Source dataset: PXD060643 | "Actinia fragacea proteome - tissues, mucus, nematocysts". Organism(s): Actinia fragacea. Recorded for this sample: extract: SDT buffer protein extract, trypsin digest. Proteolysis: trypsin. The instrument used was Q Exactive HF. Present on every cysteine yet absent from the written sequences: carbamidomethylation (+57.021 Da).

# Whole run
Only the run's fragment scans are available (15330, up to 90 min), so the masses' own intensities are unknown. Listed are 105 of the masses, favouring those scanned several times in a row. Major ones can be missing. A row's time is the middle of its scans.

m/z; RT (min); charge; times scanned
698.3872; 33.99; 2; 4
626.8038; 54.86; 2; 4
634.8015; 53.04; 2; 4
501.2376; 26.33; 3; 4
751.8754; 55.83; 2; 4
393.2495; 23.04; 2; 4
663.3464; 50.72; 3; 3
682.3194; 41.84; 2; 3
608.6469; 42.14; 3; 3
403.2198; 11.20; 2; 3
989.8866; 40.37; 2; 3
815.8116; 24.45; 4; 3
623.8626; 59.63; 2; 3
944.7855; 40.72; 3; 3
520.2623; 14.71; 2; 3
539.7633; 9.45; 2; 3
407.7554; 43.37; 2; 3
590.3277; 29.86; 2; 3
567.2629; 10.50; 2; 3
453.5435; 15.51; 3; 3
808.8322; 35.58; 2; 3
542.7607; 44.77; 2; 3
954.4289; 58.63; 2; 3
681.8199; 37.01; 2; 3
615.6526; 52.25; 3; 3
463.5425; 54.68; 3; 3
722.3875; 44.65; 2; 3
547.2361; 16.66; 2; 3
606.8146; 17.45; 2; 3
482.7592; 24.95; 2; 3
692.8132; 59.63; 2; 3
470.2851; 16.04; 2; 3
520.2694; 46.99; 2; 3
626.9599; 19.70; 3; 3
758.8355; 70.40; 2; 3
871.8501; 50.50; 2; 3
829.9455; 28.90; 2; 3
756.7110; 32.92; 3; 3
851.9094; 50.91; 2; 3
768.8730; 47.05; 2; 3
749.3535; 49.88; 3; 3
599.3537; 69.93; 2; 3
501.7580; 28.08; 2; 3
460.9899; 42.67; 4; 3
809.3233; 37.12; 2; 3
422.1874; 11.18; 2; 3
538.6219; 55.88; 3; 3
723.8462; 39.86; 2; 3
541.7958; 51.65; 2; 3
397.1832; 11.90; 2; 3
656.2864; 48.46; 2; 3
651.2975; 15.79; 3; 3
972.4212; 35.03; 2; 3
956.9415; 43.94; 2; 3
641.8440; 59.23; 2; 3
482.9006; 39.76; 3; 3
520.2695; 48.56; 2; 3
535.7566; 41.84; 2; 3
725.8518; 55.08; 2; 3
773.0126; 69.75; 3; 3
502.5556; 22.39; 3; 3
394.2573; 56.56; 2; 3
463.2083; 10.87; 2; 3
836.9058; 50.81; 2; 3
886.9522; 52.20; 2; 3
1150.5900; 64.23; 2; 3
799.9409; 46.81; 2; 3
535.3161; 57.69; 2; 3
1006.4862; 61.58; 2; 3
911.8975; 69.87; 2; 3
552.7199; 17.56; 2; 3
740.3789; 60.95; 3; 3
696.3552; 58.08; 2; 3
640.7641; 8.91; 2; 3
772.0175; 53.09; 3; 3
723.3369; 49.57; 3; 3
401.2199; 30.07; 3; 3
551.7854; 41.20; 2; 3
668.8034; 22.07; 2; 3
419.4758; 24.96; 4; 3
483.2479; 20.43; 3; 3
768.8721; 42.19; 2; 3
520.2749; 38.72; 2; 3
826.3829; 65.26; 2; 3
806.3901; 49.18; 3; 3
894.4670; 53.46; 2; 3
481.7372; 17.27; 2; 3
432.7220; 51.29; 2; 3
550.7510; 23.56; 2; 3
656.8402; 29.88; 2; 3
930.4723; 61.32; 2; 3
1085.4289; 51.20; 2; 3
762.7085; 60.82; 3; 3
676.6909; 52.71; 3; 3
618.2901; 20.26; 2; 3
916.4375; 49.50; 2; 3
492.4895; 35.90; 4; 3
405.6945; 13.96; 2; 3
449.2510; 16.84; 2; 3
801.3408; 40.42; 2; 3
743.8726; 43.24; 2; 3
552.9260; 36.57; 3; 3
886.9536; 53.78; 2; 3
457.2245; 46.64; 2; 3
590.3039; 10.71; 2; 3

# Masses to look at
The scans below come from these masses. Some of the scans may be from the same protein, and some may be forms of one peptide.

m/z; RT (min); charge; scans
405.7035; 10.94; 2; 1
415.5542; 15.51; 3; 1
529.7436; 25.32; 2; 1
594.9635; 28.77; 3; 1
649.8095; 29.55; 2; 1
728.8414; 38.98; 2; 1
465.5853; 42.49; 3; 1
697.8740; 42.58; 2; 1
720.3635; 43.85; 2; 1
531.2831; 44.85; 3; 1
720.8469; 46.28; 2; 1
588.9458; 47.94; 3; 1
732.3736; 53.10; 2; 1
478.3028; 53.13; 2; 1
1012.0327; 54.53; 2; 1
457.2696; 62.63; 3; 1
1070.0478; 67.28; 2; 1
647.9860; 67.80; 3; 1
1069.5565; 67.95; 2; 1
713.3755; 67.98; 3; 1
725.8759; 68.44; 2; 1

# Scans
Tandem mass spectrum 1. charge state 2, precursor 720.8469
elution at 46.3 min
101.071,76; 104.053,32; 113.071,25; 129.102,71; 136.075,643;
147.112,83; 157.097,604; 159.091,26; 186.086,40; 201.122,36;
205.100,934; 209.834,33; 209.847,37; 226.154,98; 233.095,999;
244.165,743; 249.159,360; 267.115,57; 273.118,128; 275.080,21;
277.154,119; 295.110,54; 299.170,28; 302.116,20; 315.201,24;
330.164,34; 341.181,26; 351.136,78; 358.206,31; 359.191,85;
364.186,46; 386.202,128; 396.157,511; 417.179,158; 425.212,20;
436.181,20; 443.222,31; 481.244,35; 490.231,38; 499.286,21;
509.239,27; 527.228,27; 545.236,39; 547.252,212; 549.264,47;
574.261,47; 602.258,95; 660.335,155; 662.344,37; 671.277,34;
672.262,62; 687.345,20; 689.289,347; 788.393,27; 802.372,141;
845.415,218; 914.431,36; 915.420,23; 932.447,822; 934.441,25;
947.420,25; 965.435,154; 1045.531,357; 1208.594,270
Marked peaks: 101.071 (immonium Q), 104.053 (immonium M), 129.102 (y1-H2O), 136.075 (immonium Y), 147.112 (y1), 186.086 (int GQ), 201.122 (int IS), 205.100 (a2), 226.154 (y2-H2O), 233.095 (b2), 244.165 (y2), 249.159 (int YI-CO), 267.115 (int MY-CO), 273.118 (int SGQ), 277.154 (int YI), 295.110 (int MY), 299.170 (int GQL), 341.181 (y3-H2O), 359.191 (y3), 364.186 (int YIS), 386.202 (int ISGQ), 396.157 (b3), 417.179 (int LGMD), 481.244 (a4), 490.231 (y4), 509.239 (b4), 547.252 (y5), 660.335 (y6), 788.393 (y7), 845.415 (y8), 914.431 (y9-H2O), 915.420 (y9-NH3), 932.447 (y9), 1045.531 (y10), 1208.594 (y11)
Suggested sequence: TMYISGQLGMDPK (confident)

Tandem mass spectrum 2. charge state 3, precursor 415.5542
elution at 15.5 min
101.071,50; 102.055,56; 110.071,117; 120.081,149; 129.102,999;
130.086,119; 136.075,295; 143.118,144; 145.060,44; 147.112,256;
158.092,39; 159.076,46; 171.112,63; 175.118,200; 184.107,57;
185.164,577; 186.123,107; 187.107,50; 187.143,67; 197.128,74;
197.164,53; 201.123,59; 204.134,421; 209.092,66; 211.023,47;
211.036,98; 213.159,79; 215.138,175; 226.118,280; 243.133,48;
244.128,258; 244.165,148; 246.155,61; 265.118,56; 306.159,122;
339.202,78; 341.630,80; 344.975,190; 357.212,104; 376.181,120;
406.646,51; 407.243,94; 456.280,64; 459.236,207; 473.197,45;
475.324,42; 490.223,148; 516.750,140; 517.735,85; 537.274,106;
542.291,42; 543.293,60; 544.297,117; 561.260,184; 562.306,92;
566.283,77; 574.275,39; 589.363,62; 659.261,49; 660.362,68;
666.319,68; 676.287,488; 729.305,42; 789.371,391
Marked peaks: 129.102 (y1-H2O), 130.086 (y1-NH3), 147.112 (y1), 185.164 (a2), 186.123 (y2-H2O), 187.107 (y2-NH3), 204.134 (y2), 213.159 (b2), 357.212 (int DKI), 376.181 (y4), 456.280 (b4), 459.236 (y9^2), 473.197 (y5-NH3), 490.223 (y5), 516.750 (y10^2), 561.260 (y6), 566.283 (y11^2), 659.261 (y7-NH3), 676.287 (y7), 789.371 (y8)
Suggested sequence: LVDKIDANGDGK (confident)

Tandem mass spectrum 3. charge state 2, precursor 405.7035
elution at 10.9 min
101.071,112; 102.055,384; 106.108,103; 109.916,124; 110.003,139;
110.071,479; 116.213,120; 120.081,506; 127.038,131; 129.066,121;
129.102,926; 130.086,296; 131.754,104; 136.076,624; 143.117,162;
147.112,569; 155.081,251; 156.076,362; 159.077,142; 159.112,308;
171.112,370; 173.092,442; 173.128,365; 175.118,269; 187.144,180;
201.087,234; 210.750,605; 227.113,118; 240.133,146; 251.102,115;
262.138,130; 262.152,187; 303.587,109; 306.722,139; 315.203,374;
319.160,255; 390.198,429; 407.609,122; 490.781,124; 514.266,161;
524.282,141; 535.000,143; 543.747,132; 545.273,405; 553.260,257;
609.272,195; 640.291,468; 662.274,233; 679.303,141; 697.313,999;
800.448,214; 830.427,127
Marked peaks: 101.071 (immonium Q), 129.102 (y1-H2O), 130.086 (y1-NH3), 136.076 (immonium Y), 143.117 (a2), 147.112 (y1), 171.112 (b2), 240.133 (b3-H2O), 262.138 (y2), 390.198 (y3), 553.260 (y4), 640.291 (y5), 679.303 (y6-H2O), 697.313 (y6)
Suggested sequence: LGSYQDK (confident)

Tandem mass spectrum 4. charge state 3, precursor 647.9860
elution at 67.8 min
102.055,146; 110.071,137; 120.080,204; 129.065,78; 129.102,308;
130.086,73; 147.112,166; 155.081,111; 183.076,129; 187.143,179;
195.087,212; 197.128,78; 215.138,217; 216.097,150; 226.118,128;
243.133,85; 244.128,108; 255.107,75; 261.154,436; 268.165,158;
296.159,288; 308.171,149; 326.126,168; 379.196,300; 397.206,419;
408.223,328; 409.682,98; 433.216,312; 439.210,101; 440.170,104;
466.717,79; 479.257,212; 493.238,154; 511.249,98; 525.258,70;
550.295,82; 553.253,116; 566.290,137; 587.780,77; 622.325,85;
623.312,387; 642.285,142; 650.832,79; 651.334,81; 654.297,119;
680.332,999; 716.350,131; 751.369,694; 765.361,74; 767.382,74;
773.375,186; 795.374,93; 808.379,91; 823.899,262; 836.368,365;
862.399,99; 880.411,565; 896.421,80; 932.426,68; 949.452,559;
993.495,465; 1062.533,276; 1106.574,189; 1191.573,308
Marked peaks: 102.055 (immonium E), 110.071 (immonium H), 120.080 (immonium F), 129.065 (int AG), 129.102 (y1-H2O), 130.086 (y1-NH3), 147.112 (y1), 155.081 (a2), 183.076 (b2), 187.143 (int LT-CO), 195.087 (int GH), 197.128 (int LT-H2O), 215.138 (int LT), 216.097 (int TN), 243.133 (int LE), 244.128 (y2-NH3), 261.154 (y2), 268.165 (a3), 296.159 (b3), 308.171 (int GHI), 326.126 (int MGH), 379.196 (b4-H2O), 397.206 (b4), 408.223 (y3), 409.682 (b8-H2O^2), 439.210 (int MGHI), 440.170 (int NMGH), 466.717 (b9-NH3^2), 479.257 (y4), 493.238 (b5-H2O), 511.249 (b5), 566.290 (y5), 587.780 (b11-NH3^2), 622.325 (y12^2), 623.312 (y6), 642.285 (b6), 650.832 (y13^2), 651.334 (y13^2 13C), 680.332 (y7), 716.350 (y14^2), 751.369 (y8), 773.375 (y15^2), 823.899 (y16^2), 836.368 (b8), 862.399 (y9-H2O), 880.411 (y9), 932.426 (b9-NH3), 949.452 (b9), 993.495 (y10), 1062.533 (b10), 1106.574 (y11), 1191.573 (b11)
Suggested sequence: (-17.03)-QALTNMGHILEAGGSAFNK (confident)

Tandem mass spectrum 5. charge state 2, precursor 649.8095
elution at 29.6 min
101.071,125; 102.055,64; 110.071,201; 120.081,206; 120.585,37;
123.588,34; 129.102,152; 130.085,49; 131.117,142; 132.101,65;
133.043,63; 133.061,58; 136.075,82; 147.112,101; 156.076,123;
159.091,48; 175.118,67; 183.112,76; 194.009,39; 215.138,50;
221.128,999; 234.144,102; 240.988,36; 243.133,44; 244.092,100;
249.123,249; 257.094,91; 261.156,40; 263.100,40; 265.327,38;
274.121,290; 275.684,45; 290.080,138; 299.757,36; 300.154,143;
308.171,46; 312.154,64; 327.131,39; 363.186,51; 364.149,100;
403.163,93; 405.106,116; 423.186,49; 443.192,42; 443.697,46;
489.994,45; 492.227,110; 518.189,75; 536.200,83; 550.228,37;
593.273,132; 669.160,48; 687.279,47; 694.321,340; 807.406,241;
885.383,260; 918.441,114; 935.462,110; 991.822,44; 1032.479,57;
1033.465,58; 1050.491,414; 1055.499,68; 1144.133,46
Marked peaks: 101.071 (immonium Q), 102.055 (immonium E), 120.081 (immonium F), 129.102 (y1-H2O), 130.085 (y1-NH3), 147.112 (y1), 215.138 (int LT), 221.128 (a2), 234.144 (y2), 244.092 (int DQ), 249.123 (b2), 263.100 (int FD), 363.186 (y3), 364.149 (b3), 492.227 (y4), 593.273 (y5), 694.321 (y6), 807.406 (y7), 918.441 (y8-NH3), 935.462 (y8), 1032.479 (y9-H2O), 1033.465 (y9-NH3), 1050.491 (y9)
Suggested sequence: TFDQLTTEESK (confident)

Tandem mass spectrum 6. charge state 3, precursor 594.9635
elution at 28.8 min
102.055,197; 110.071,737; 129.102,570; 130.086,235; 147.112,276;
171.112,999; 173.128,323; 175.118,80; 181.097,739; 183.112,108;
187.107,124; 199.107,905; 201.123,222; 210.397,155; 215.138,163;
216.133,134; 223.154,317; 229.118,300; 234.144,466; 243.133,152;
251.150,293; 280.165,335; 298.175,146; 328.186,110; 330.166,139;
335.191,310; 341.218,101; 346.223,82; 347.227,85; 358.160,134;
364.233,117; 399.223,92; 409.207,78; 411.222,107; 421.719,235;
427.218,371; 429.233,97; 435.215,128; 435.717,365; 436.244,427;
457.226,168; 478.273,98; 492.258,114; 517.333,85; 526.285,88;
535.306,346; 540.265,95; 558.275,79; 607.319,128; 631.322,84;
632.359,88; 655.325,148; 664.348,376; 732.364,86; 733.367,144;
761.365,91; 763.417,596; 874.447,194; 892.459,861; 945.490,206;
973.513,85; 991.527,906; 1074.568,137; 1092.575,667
Marked peaks: 102.055 (immonium E), 110.071 (immonium H), 129.102 (y1-H2O), 130.086 (y1-NH3), 147.112 (y1), 216.133 (y2-H2O), 223.154 (a2), 234.144 (y2), 251.150 (b2), 346.223 (b3-H2O), 347.227 (y3), 364.233 (b3), 478.273 (b4), 517.333 (y5), 607.319 (b5), 632.359 (y6)
Suggested sequence: HLINEADDDKDGLLSK (fairly confident)

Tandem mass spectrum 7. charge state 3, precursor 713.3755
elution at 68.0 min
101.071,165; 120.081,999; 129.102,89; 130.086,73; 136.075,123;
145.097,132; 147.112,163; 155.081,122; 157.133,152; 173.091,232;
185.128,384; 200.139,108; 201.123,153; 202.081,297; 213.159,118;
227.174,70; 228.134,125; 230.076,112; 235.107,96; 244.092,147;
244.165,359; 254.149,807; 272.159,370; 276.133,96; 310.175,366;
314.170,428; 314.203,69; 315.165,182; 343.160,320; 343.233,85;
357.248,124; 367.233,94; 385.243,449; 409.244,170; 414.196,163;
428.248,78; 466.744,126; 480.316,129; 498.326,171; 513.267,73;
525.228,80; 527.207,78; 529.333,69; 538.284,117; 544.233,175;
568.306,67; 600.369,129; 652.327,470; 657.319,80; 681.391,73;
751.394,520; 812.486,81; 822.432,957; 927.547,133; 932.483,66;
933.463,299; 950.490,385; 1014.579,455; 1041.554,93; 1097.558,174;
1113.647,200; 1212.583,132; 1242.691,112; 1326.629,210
Marked peaks: 101.071 (immonium Q), 120.081 (immonium F), 129.102 (y1-H2O), 130.086 (y1-NH3), 136.075 (immonium Y), 147.112 (y1), 200.139 (int NI-CO), 201.123 (int TV), 202.081 (int ND-CO), 213.159 (int VL), 227.174 (int LL), 228.134 (int NI), 230.076 (int ND), 244.092 (int NE), 276.133 (int FQ), 310.175 (y2), 314.203 (int TVL), 343.160 (int IND), 409.244 (y3), 414.196 (int AVNE), 466.744 (y8-H2O^2), 538.284 (y4), 652.327 (y5), 681.391 (b7-H2O), 751.394 (y6), 812.486 (b8), 822.432 (y7), 932.483 (y8-H2O), 933.463 (y8-NH3), 950.490 (y8), 1041.554 (b10), 1097.558 (y9), 1212.583 (y10), 1326.629 (y11)
Suggested sequence: TTVLLGNINDFQAVNEVYK (confident)

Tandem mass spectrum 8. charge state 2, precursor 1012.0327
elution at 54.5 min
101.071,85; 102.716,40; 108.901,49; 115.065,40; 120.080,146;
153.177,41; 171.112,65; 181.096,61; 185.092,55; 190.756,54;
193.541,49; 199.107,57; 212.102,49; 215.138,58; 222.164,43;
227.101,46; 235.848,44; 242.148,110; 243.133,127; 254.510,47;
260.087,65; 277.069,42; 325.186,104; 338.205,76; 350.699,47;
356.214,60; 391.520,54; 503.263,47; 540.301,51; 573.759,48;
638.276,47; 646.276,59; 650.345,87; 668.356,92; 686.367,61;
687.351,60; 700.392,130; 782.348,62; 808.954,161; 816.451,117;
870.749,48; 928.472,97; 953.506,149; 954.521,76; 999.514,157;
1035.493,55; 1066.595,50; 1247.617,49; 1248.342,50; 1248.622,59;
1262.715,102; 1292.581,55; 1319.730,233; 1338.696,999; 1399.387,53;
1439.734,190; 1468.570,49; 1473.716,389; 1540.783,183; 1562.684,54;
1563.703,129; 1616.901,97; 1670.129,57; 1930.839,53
Marked peaks: 101.071 (immonium Q), 120.080 (immonium F), 260.087 (b3), 808.954 (y17^2), 816.451 (y9), 953.506 (y10), 954.521 (y20^2), 1066.595 (y11), 1262.715 (y13), 1319.730 (y14), 1616.901 (y17)
Suggested sequence: DGSFPTVGPVLHGGSLQGGLK (fairly confident)

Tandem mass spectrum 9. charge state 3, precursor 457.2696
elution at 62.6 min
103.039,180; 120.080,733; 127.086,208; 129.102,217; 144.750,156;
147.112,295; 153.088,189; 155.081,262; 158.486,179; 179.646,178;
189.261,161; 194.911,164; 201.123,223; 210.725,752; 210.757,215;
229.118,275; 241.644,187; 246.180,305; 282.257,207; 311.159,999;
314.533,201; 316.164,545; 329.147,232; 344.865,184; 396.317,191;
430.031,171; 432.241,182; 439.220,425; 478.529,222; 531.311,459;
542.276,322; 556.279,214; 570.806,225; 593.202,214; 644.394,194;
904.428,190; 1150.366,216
Marked peaks: 129.102 (y1-H2O), 147.112 (y1), 201.123 (a2), 229.118 (b2), 246.180 (y2), 432.241 (y4), 531.311 (y5), 542.276 (b5), 644.394 (y6)
Suggested sequence: VEIEAIAIVGEVK (confident)

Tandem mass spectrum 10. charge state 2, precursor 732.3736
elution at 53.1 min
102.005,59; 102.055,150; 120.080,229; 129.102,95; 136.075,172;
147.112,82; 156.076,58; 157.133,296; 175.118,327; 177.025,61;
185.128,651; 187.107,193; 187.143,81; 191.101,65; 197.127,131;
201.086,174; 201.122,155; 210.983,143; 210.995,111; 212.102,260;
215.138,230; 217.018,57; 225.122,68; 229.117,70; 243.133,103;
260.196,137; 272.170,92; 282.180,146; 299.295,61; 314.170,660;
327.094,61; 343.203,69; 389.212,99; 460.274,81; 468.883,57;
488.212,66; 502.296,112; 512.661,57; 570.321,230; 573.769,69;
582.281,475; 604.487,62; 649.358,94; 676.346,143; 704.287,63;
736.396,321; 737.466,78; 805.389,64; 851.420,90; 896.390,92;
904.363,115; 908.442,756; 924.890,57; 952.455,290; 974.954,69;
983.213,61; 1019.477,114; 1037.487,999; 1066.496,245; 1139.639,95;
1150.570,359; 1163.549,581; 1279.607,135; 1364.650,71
Marked peaks: 102.055 (immonium E), 120.080 (immonium F), 157.133 (a2), 175.118 (y1), 185.128 (b2), 201.086 (int AE), 215.138 (int EI-CO), 225.122 (int EI-H2O), 243.133 (int EI), 314.170 (b3), 389.212 (y3), 502.296 (y4), 649.358 (y5), 736.396 (y6), 851.420 (y7), 908.442 (y8), 1019.477 (y9-H2O), 1037.487 (y9), 1150.570 (y10), 1279.607 (y11)
Suggested sequence: LAEIEGDSFIVDR (confident)

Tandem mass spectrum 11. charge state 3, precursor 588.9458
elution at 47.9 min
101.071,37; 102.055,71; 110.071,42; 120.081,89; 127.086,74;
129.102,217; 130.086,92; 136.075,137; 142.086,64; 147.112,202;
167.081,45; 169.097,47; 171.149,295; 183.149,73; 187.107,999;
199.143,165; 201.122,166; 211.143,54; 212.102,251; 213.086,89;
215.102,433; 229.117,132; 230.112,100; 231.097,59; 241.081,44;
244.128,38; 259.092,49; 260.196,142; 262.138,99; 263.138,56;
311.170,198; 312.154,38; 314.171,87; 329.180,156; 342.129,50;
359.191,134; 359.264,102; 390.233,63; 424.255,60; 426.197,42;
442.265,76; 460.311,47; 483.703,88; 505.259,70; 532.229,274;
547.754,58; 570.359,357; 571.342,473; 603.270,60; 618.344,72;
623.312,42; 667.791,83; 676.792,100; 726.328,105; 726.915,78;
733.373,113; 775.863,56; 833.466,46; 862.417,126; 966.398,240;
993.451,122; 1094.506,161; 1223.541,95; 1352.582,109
Marked peaks: 102.055 (immonium E), 129.102 (y1-H2O), 130.086 (y1-NH3), 147.112 (y1), 171.149 (int VV-CO), 187.107 (a2), 199.143 (int VV), 201.122 (int VE-CO), 213.086 (int ET-H2O), 215.102 (b2), 229.117 (int VE), 231.097 (int ET), 241.081 (int EE-H2O), 244.128 (y2-H2O), 259.092 (int EE), 262.138 (y2), 314.171 (b3), 390.233 (y3), 505.259 (y4), 547.754 (y9^2), 603.270 (y10-H2O^2), 618.344 (y5), 667.791 (y11-H2O^2), 676.792 (y11^2), 726.328 (y12^2), 733.373 (y6), 775.863 (y13^2), 862.417 (y7), 993.451 (y8), 1094.506 (y9), 1223.541 (y10), 1352.582 (y11)
Suggested sequence: DVVVEETMEDIDKDK (confident)

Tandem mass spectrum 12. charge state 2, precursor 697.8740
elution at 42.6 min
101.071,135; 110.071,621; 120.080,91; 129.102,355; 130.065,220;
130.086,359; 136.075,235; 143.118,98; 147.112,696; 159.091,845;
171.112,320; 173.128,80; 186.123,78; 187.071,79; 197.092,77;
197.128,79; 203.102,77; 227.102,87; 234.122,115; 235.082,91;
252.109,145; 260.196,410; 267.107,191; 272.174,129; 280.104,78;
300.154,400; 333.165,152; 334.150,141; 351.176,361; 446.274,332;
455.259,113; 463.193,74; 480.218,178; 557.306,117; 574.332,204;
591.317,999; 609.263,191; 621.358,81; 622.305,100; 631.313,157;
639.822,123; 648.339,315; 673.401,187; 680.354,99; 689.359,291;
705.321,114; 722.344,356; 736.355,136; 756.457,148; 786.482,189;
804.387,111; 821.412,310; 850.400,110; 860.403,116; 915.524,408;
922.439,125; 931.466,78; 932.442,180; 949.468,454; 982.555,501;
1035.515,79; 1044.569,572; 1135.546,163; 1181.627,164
Marked peaks: 101.071 (immonium Q), 110.071 (immonium H), 129.102 (y1-H2O), 130.086 (y1-NH3), 147.112 (y1), 159.091 (immonium W), 186.123 (a2), 197.092 (b2-NH3), 252.109 (int NH), 260.196 (y2), 267.107 (int HE), 333.165 (b3-H2O), 334.150 (b3-NH3), 351.176 (b3), 446.274 (y3), 463.193 (b4-NH3), 480.218 (b4), 557.306 (y4-NH3), 574.332 (y4), 591.317 (y9^2), 609.263 (b5), 639.822 (y10-NH3^2), 648.339 (y10^2), 673.401 (y5), 689.359 (prec-NH3^2), 705.321 (b6-NH3), 722.344 (b6), 786.482 (y6), 804.387 (b7-NH3), 821.412 (b7), 915.524 (y7), 931.466 (b8-H2O), 932.442 (b8-NH3), 949.468 (b8), 1044.569 (y8), 1135.546 (b9), 1181.627 (y9)
Suggested sequence: VNHEELVQWIK (confident)

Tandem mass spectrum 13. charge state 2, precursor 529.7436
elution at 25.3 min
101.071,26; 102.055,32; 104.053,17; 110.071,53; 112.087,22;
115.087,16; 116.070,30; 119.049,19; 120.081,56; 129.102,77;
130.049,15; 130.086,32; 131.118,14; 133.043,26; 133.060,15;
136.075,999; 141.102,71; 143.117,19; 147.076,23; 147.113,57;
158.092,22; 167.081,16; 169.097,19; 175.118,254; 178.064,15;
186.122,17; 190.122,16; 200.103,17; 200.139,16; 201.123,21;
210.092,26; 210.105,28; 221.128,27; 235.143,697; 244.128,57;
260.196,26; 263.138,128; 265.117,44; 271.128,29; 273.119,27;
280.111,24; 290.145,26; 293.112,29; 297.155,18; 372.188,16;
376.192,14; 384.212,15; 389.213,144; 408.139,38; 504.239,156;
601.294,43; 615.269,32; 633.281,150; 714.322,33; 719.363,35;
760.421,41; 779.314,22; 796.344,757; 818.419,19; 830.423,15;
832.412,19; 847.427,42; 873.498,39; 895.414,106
Marked peaks: 102.055 (immonium E), 112.087 (immonium R-NH3), 136.075 (immonium Y), 158.092 (y1-NH3), 175.118 (y1), 235.143 (a2), 263.138 (b2), 265.117 (int YE-CO), 273.119 (y2-NH3), 290.145 (y2), 293.112 (int YE), 372.188 (y3-NH3), 389.213 (y3), 408.139 (int YED), 504.239 (y4), 615.269 (y5-H2O), 633.281 (y5), 779.314 (y6-NH3), 796.344 (y6), 895.414 (y7)
Suggested sequence: YVYEDVDR (confident)

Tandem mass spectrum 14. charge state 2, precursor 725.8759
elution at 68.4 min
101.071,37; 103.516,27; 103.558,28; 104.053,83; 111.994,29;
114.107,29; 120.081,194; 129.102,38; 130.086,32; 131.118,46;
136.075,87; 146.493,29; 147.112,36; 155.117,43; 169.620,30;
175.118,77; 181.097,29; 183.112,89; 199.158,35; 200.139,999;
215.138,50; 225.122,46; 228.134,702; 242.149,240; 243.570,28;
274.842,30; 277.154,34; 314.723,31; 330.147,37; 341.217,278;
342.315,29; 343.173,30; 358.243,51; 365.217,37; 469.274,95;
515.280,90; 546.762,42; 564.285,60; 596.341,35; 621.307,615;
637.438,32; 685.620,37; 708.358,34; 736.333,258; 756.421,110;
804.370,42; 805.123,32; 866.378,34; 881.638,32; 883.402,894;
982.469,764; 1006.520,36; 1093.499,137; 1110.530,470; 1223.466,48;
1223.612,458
Marked peaks: 101.071 (immonium Q), 120.081 (immonium F), 175.118 (y1), 200.139 (a2), 228.134 (b2), 242.149 (int LQ), 341.217 (b3), 343.173 (y3-NH3), 469.274 (b4), 546.762 (y10-H2O^2), 564.285 (y5), 621.307 (y6), 736.333 (y7), 866.378 (y8-NH3), 883.402 (y8), 982.469 (y9), 1093.499 (y10-NH3), 1110.530 (y10), 1223.612 (y11)
Suggested sequence: NILQVFDGGFNAR (confident)

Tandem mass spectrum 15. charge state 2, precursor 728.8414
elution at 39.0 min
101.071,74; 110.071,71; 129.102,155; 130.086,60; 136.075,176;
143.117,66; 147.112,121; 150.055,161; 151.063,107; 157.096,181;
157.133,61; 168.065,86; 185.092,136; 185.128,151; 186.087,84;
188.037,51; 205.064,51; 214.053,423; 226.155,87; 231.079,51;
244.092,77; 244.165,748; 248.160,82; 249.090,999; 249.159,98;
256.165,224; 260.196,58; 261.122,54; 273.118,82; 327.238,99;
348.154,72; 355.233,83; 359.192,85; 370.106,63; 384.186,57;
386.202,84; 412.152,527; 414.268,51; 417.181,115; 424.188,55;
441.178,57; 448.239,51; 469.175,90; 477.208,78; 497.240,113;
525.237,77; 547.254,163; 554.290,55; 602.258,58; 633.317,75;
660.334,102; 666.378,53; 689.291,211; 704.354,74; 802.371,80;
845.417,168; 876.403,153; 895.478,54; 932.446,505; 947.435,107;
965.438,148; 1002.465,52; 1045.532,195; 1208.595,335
Against scan 1, the neutral mass is about 15.99 Da heavier. The peaks in common include that scan's y2, y3, y5, y6, y8, y9, y10 and y11. Shifted by that mass: scan 1's b2 to 249.090, b3 to 412.152, b4 to 525.237.
Marked peaks: 101.071 (immonium Q), 129.102 (y1-H2O), 130.086 (y1-NH3), 136.075 (immonium Y), 147.112 (y1), 185.092 (b2-CH4SO), 186.087 (int GQ), 226.155 (y2-H2O), 231.079 (b2-H2O), 244.165 (y2), 249.090 (b2), 273.118 (int SGQ), 348.154 (b3-CH4SO), 359.192 (y3), 386.202 (int ISGQ), 412.152 (b3), 417.181 (int LGMD), 424.188 (int M(+15.99)YI), 497.240 (a4), 525.237 (b4), 547.254 (y5), 660.334 (y6), 845.417 (y8), 932.446 (y9), 1045.532 (y10), 1208.595 (y11)
Suggested sequence: TM(+15.99)YISGQLGMDPK (confident)

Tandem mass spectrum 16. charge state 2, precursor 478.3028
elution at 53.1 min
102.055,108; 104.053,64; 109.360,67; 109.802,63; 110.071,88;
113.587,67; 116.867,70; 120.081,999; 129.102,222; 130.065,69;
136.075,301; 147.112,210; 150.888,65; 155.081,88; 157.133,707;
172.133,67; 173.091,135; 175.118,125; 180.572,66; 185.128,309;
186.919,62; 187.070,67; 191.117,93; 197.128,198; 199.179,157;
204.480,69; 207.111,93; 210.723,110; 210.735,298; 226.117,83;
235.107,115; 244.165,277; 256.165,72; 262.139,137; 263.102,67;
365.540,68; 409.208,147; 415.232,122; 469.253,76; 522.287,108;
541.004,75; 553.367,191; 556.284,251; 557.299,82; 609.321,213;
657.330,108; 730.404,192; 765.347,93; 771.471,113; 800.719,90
Marked peaks: 120.081 (immonium F), 129.102 (y1-H2O), 147.112 (y1), 157.133 (a2), 185.128 (b2), 244.165 (y2), 256.165 (b3), 415.232 (int AFPV), 553.367 (y5), 771.471 (y7)
Suggested sequence: AIAFPVIPK (fairly confident)

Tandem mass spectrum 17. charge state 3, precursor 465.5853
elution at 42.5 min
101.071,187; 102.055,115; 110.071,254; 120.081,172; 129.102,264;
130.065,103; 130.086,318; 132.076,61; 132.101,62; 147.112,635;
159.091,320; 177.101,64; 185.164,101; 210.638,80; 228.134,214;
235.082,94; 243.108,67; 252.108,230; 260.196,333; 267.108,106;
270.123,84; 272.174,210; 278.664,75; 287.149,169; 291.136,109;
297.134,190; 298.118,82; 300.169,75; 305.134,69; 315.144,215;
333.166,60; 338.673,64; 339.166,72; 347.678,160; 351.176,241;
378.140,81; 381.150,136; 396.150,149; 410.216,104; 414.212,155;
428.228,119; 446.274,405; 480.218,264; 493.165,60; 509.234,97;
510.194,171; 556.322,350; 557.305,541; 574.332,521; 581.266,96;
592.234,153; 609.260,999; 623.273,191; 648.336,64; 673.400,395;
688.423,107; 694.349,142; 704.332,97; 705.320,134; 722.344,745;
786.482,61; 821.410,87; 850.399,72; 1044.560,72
The same neutral mass as scan 12, in a different charge state and at about the same time. Shared peaks include scan 12's y1, y2, y3, y4, y5, y6, y8 and y10^2.
Marked peaks: 101.071 (immonium Q), 102.055 (immonium E), 110.071 (immonium H), 129.102 (y1-H2O), 130.086 (y1-NH3), 147.112 (y1), 159.091 (immonium W), 228.134 (int VQ), 252.108 (int NH), 260.196 (y2), 267.108 (int HE), 272.174 (int WI-CO), 287.149 (int QW-CO), 300.169 (int WI), 305.134 (b5^2), 315.144 (int QW), 333.166 (b3-H2O), 351.176 (b3), 378.140 (int HEE-H2O), 381.150 (int NHE), 396.150 (int HEE), 414.212 (int VQW), 428.228 (int QWI), 446.274 (y3), 480.218 (b4), 509.234 (int HEEL), 510.194 (int NHEE), 556.322 (y4-H2O), 557.305 (y4-NH3), 574.332 (y4), 581.266 (a5), 592.234 (b5-NH3), 609.260 (b5), 648.336 (y10^2), 673.400 (y5), 694.349 (a6), 704.332 (b6-H2O), 705.320 (b6-NH3), 722.344 (b6), 786.482 (y6), 821.410 (b7), 1044.560 (y8)
Suggested sequence: VNHEELVQWIK (confident)

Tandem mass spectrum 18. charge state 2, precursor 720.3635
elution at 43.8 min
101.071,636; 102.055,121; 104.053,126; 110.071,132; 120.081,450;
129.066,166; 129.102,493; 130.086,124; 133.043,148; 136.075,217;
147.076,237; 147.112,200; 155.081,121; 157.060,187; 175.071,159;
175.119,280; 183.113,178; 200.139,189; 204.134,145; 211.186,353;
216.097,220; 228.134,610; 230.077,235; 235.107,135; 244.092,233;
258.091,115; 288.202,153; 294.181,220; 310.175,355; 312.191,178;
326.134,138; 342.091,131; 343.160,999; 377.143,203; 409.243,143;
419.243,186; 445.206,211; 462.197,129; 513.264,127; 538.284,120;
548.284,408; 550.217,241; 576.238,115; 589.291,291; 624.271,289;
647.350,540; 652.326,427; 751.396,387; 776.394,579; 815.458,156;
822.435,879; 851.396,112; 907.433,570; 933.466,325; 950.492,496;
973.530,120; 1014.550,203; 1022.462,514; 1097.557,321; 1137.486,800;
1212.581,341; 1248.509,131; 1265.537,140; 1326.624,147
Compared with scan 7, the neutral mass is about 698.39 Da lighter. The peaks in common include scan 7's y4, y5, y6, y7, y8, y9, y10 and y11. Shifted by that mass: that scan's b10 to 343.160 (b3 here).
Marked peaks: 101.071 (immonium Q), 102.055 (immonium E), 120.081 (immonium F), 129.102 (y1-H2O), 130.086 (y1-NH3), 136.075 (immonium Y), 147.112 (y1), 200.139 (a2), 228.134 (b2), 310.175 (y2), 326.134 (b3-NH3), 343.160 (b3), 377.143 (int NDF), 409.243 (y3), 462.197 (int DFQA), 538.284 (y4), 652.326 (y5), 751.396 (y6), 822.435 (y7), 933.466 (y8-NH3), 950.492 (y8), 1097.557 (y9), 1212.581 (y10), 1326.624 (y11)
Suggested sequence: INDFQAVNEVYK (confident)

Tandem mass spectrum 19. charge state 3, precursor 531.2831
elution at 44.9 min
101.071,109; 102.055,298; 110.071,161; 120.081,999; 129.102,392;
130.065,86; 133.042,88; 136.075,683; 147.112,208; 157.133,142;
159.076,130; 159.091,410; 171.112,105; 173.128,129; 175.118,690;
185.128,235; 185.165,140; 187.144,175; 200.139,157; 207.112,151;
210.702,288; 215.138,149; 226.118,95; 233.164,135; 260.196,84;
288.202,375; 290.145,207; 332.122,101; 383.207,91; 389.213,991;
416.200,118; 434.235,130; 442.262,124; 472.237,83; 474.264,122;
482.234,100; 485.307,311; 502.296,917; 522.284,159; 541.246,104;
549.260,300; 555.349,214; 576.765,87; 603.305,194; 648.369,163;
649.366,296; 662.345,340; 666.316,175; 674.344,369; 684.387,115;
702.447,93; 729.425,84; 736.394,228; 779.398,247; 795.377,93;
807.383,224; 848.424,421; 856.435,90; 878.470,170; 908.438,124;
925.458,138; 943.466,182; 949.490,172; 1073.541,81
Relative to scan 10, the neutral mass is about 128.09 Da heavier. Shared peaks include that scan's y1, y3, y4, y5, y6 and y8. Moved by the same mass: scan 10's b3 to 442.262 (b4 here).
Marked peaks: 102.055 (immonium E), 120.081 (immonium F), 175.118 (y1), 290.145 (y2), 389.213 (y3), 442.262 (b4), 472.237 (b9^2), 502.296 (y4), 555.349 (b5), 649.366 (y5), 684.387 (b6), 736.394 (y6), 856.435 (b8), 908.438 (y8), 925.458 (b9-H2O), 943.466 (b9)
Suggested sequence: KLAEIEGDSFIVDR (confident)

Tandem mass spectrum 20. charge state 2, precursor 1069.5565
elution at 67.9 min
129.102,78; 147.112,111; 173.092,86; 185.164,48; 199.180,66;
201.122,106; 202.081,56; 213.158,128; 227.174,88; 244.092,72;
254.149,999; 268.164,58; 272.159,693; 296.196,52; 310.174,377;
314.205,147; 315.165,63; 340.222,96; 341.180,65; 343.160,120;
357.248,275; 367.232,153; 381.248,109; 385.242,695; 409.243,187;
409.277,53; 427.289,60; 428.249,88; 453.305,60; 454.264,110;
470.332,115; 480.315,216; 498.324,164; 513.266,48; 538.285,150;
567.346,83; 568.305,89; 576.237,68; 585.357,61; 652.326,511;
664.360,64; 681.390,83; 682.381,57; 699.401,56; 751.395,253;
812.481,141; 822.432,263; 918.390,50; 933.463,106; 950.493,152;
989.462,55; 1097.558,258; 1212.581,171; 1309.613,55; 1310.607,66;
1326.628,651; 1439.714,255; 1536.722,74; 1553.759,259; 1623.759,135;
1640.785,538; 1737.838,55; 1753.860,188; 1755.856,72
Same neutral mass as scan 7, at another charge and at about the same time. Recurring here: scan 7's y4, y5, y6, y7, y8, y9, y10 and y11.
Marked peaks: 129.102 (y1-H2O), 147.112 (y1), 296.196 (int TVL-H2O), 310.174 (y2), 314.205 (int TVL), 343.160 (int IND), 409.243 (y3), 427.289 (int TVLL), 538.285 (y4), 567.346 (b6-H2O), 585.357 (b6), 652.326 (y5), 681.390 (b7-H2O), 682.381 (b7-NH3), 699.401 (b7), 751.395 (y6), 812.481 (b8), 822.432 (y7), 933.463 (y8-NH3), 950.493 (y8), 1097.558 (y9), 1212.581 (y10), 1309.613 (y11-NH3), 1310.607 (y11-NH3 13C), 1326.628 (y11), 1439.714 (y12), 1536.722 (y13-NH3), 1553.759 (y13)
Suggested sequence: TTVLLGNINDFQAVNEVYK (leaning) / TTVLGLNINDFQAVNEVYK (doubtful)
The order of two neighbouring residues is in doubt.

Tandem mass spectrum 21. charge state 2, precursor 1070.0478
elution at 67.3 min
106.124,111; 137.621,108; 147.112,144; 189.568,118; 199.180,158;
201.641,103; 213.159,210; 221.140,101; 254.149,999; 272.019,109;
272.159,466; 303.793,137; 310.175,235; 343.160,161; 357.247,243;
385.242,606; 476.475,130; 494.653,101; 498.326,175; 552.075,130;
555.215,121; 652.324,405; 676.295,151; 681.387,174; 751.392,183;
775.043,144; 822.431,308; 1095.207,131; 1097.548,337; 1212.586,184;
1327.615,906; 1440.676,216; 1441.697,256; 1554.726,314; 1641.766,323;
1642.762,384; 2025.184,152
Compared with scan 7, this peptide measures about 0.98 Da heavier. The peaks in common include scan 7's y1, y2, y5, y6, y7, y9 and y10. Shifted by that mass: scan 7's y11 to 1327.615.
Marked peaks: 147.112 (y1), 310.175 (y2), 343.160 (int NIN(+0.98)), 652.324 (y5), 681.387 (b7-H2O), 751.392 (y6), 822.431 (y7), 1097.548 (y9), 1212.586 (y10), 1327.615 (y11), 1440.676 (y12), 1554.726 (y13)
Suggested sequence: TTVLLGNIN(+0.98)DFQAVNEVYK (confident)

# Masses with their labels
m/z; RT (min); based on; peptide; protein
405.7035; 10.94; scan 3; LGSYQDK; Uncharacterized protein LOC116308701 (A0A6P8J5P9)
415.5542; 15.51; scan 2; LVDKIDANGDGK; Reticulocalbin-3 (A0A6P8HWS6)
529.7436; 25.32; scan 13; YVYEDVDR; Reticulocalbin-3 (A0A6P8HWS6)
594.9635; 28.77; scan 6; HLINEADDDKDGLLSK; Reticulocalbin-3 (A0A6P8HWS6)
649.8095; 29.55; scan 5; TFDQLTTEESK; Reticulocalbin-3 (A0A6P8HWS6)
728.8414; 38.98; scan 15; TM(+15.99)YISGQLGMDPK; 2-iminobutanoate/2-iminopropanoate deaminase-like isoform X2 (A0A6P8HGF7)
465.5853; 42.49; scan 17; VNHEELVQWIK; Reticulocalbin-3 (A0A6P8HWS6)
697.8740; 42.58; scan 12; VNHEELVQWIK; Reticulocalbin-3 (A0A6P8HWS6)
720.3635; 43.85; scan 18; INDFQAVNEVYK; 2-iminobutanoate/2-iminopropanoate deaminase-like isoform X2 (A0A6P8HGF7)
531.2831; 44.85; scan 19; KLAEIEGDSFIVDR; coproporphyrinogen oxidase (A0A6P8HGW6)
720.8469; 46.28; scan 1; TMYISGQLGMDPK; 2-iminobutanoate/2-iminopropanoate deaminase-like isoform X2 (A0A6P8HGF7)
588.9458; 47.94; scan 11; DVVVEETMEDIDKDK; Reticulocalbin-3 (A0A6P8HWS6)
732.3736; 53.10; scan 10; LAEIEGDSFIVDR; coproporphyrinogen oxidase (A0A6P8HGW6)
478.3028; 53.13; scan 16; AIAFPVIPK; a variant or close relative of CD109 antigen (A0A6P8I7L3)
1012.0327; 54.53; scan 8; DGSFPTVGPVLHGGSLQGGLK; CD109 antigen (A0A6P8I7L3)
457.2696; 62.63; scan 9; VEIEAIAIVGEVK; 2-iminobutanoate/2-iminopropanoate deaminase-like isoform X2 (A0A6P8HGF7)
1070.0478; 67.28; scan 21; TTVLLGNIN(+0.98)DFQAVNEVYK; 2-iminobutanoate/2-iminopropanoate deaminase-like isoform X2 (A0A6P8HGF7)
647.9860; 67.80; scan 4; (-17.03)-QALTNMGHILEAGGSAFNK; 2-iminobutanoate/2-iminopropanoate deaminase-like isoform X2 (A0A6P8HGF7)
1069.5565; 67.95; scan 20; TTVLLGNINDFQAVNEVYK (uncertain); 2-iminobutanoate/2-iminopropanoate deaminase-like isoform X2 (A0A6P8HGF7), if the peptide is right
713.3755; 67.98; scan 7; TTVLLGNINDFQAVNEVYK; 2-iminobutanoate/2-iminopropanoate deaminase-like isoform X2 (A0A6P8HGF7)
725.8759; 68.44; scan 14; NILQVFDGGFNAR; Uncharacterized protein LOC116308701 (A0A6P8J5P9)

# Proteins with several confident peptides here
- Scans 1, 4, 7, 9, 15, 18 and 21: 5 peptides of 2-iminobutanoate/2-iminopropanoate deaminase-like isoform X2 (LOC116288938, A0A6P8HGF7, Actinia tenebrosa). These scans cover residues 38-50, 65-83, 87-105 and 129-141 of its 143 residues. Scan 20 may belong here too.
- Scans 2, 5, 6, 11, 12, 13 and 17: 6 peptides of Reticulocalbin-3 (LOC116296008, A0A6P8HWS6, Actinia tenebrosa). These scans cover residues 63-73, 79-101, 107-114, 208-222 and 293-308 of its 337 residues.
- Scans 3 and 14: 2 peptides of Uncharacterized protein LOC116308701 (LOC116308701, A0A6P8J5P9, Actinia tenebrosa). These scans cover residues 83-95 and 538-544 of its 1300 residues.
- Scans 8 and 16: 2 peptides of CD109 antigen (LOC116299474, A0A6P8I7L3, Actinia tenebrosa) or of its close relatives.
- Scans 10 and 19: 2 peptides of coproporphyrinogen oxidase (LOC116291989, A0A6P8HGW6, Actinia tenebrosa). These scans cover residues 86-99 of its 371 residues.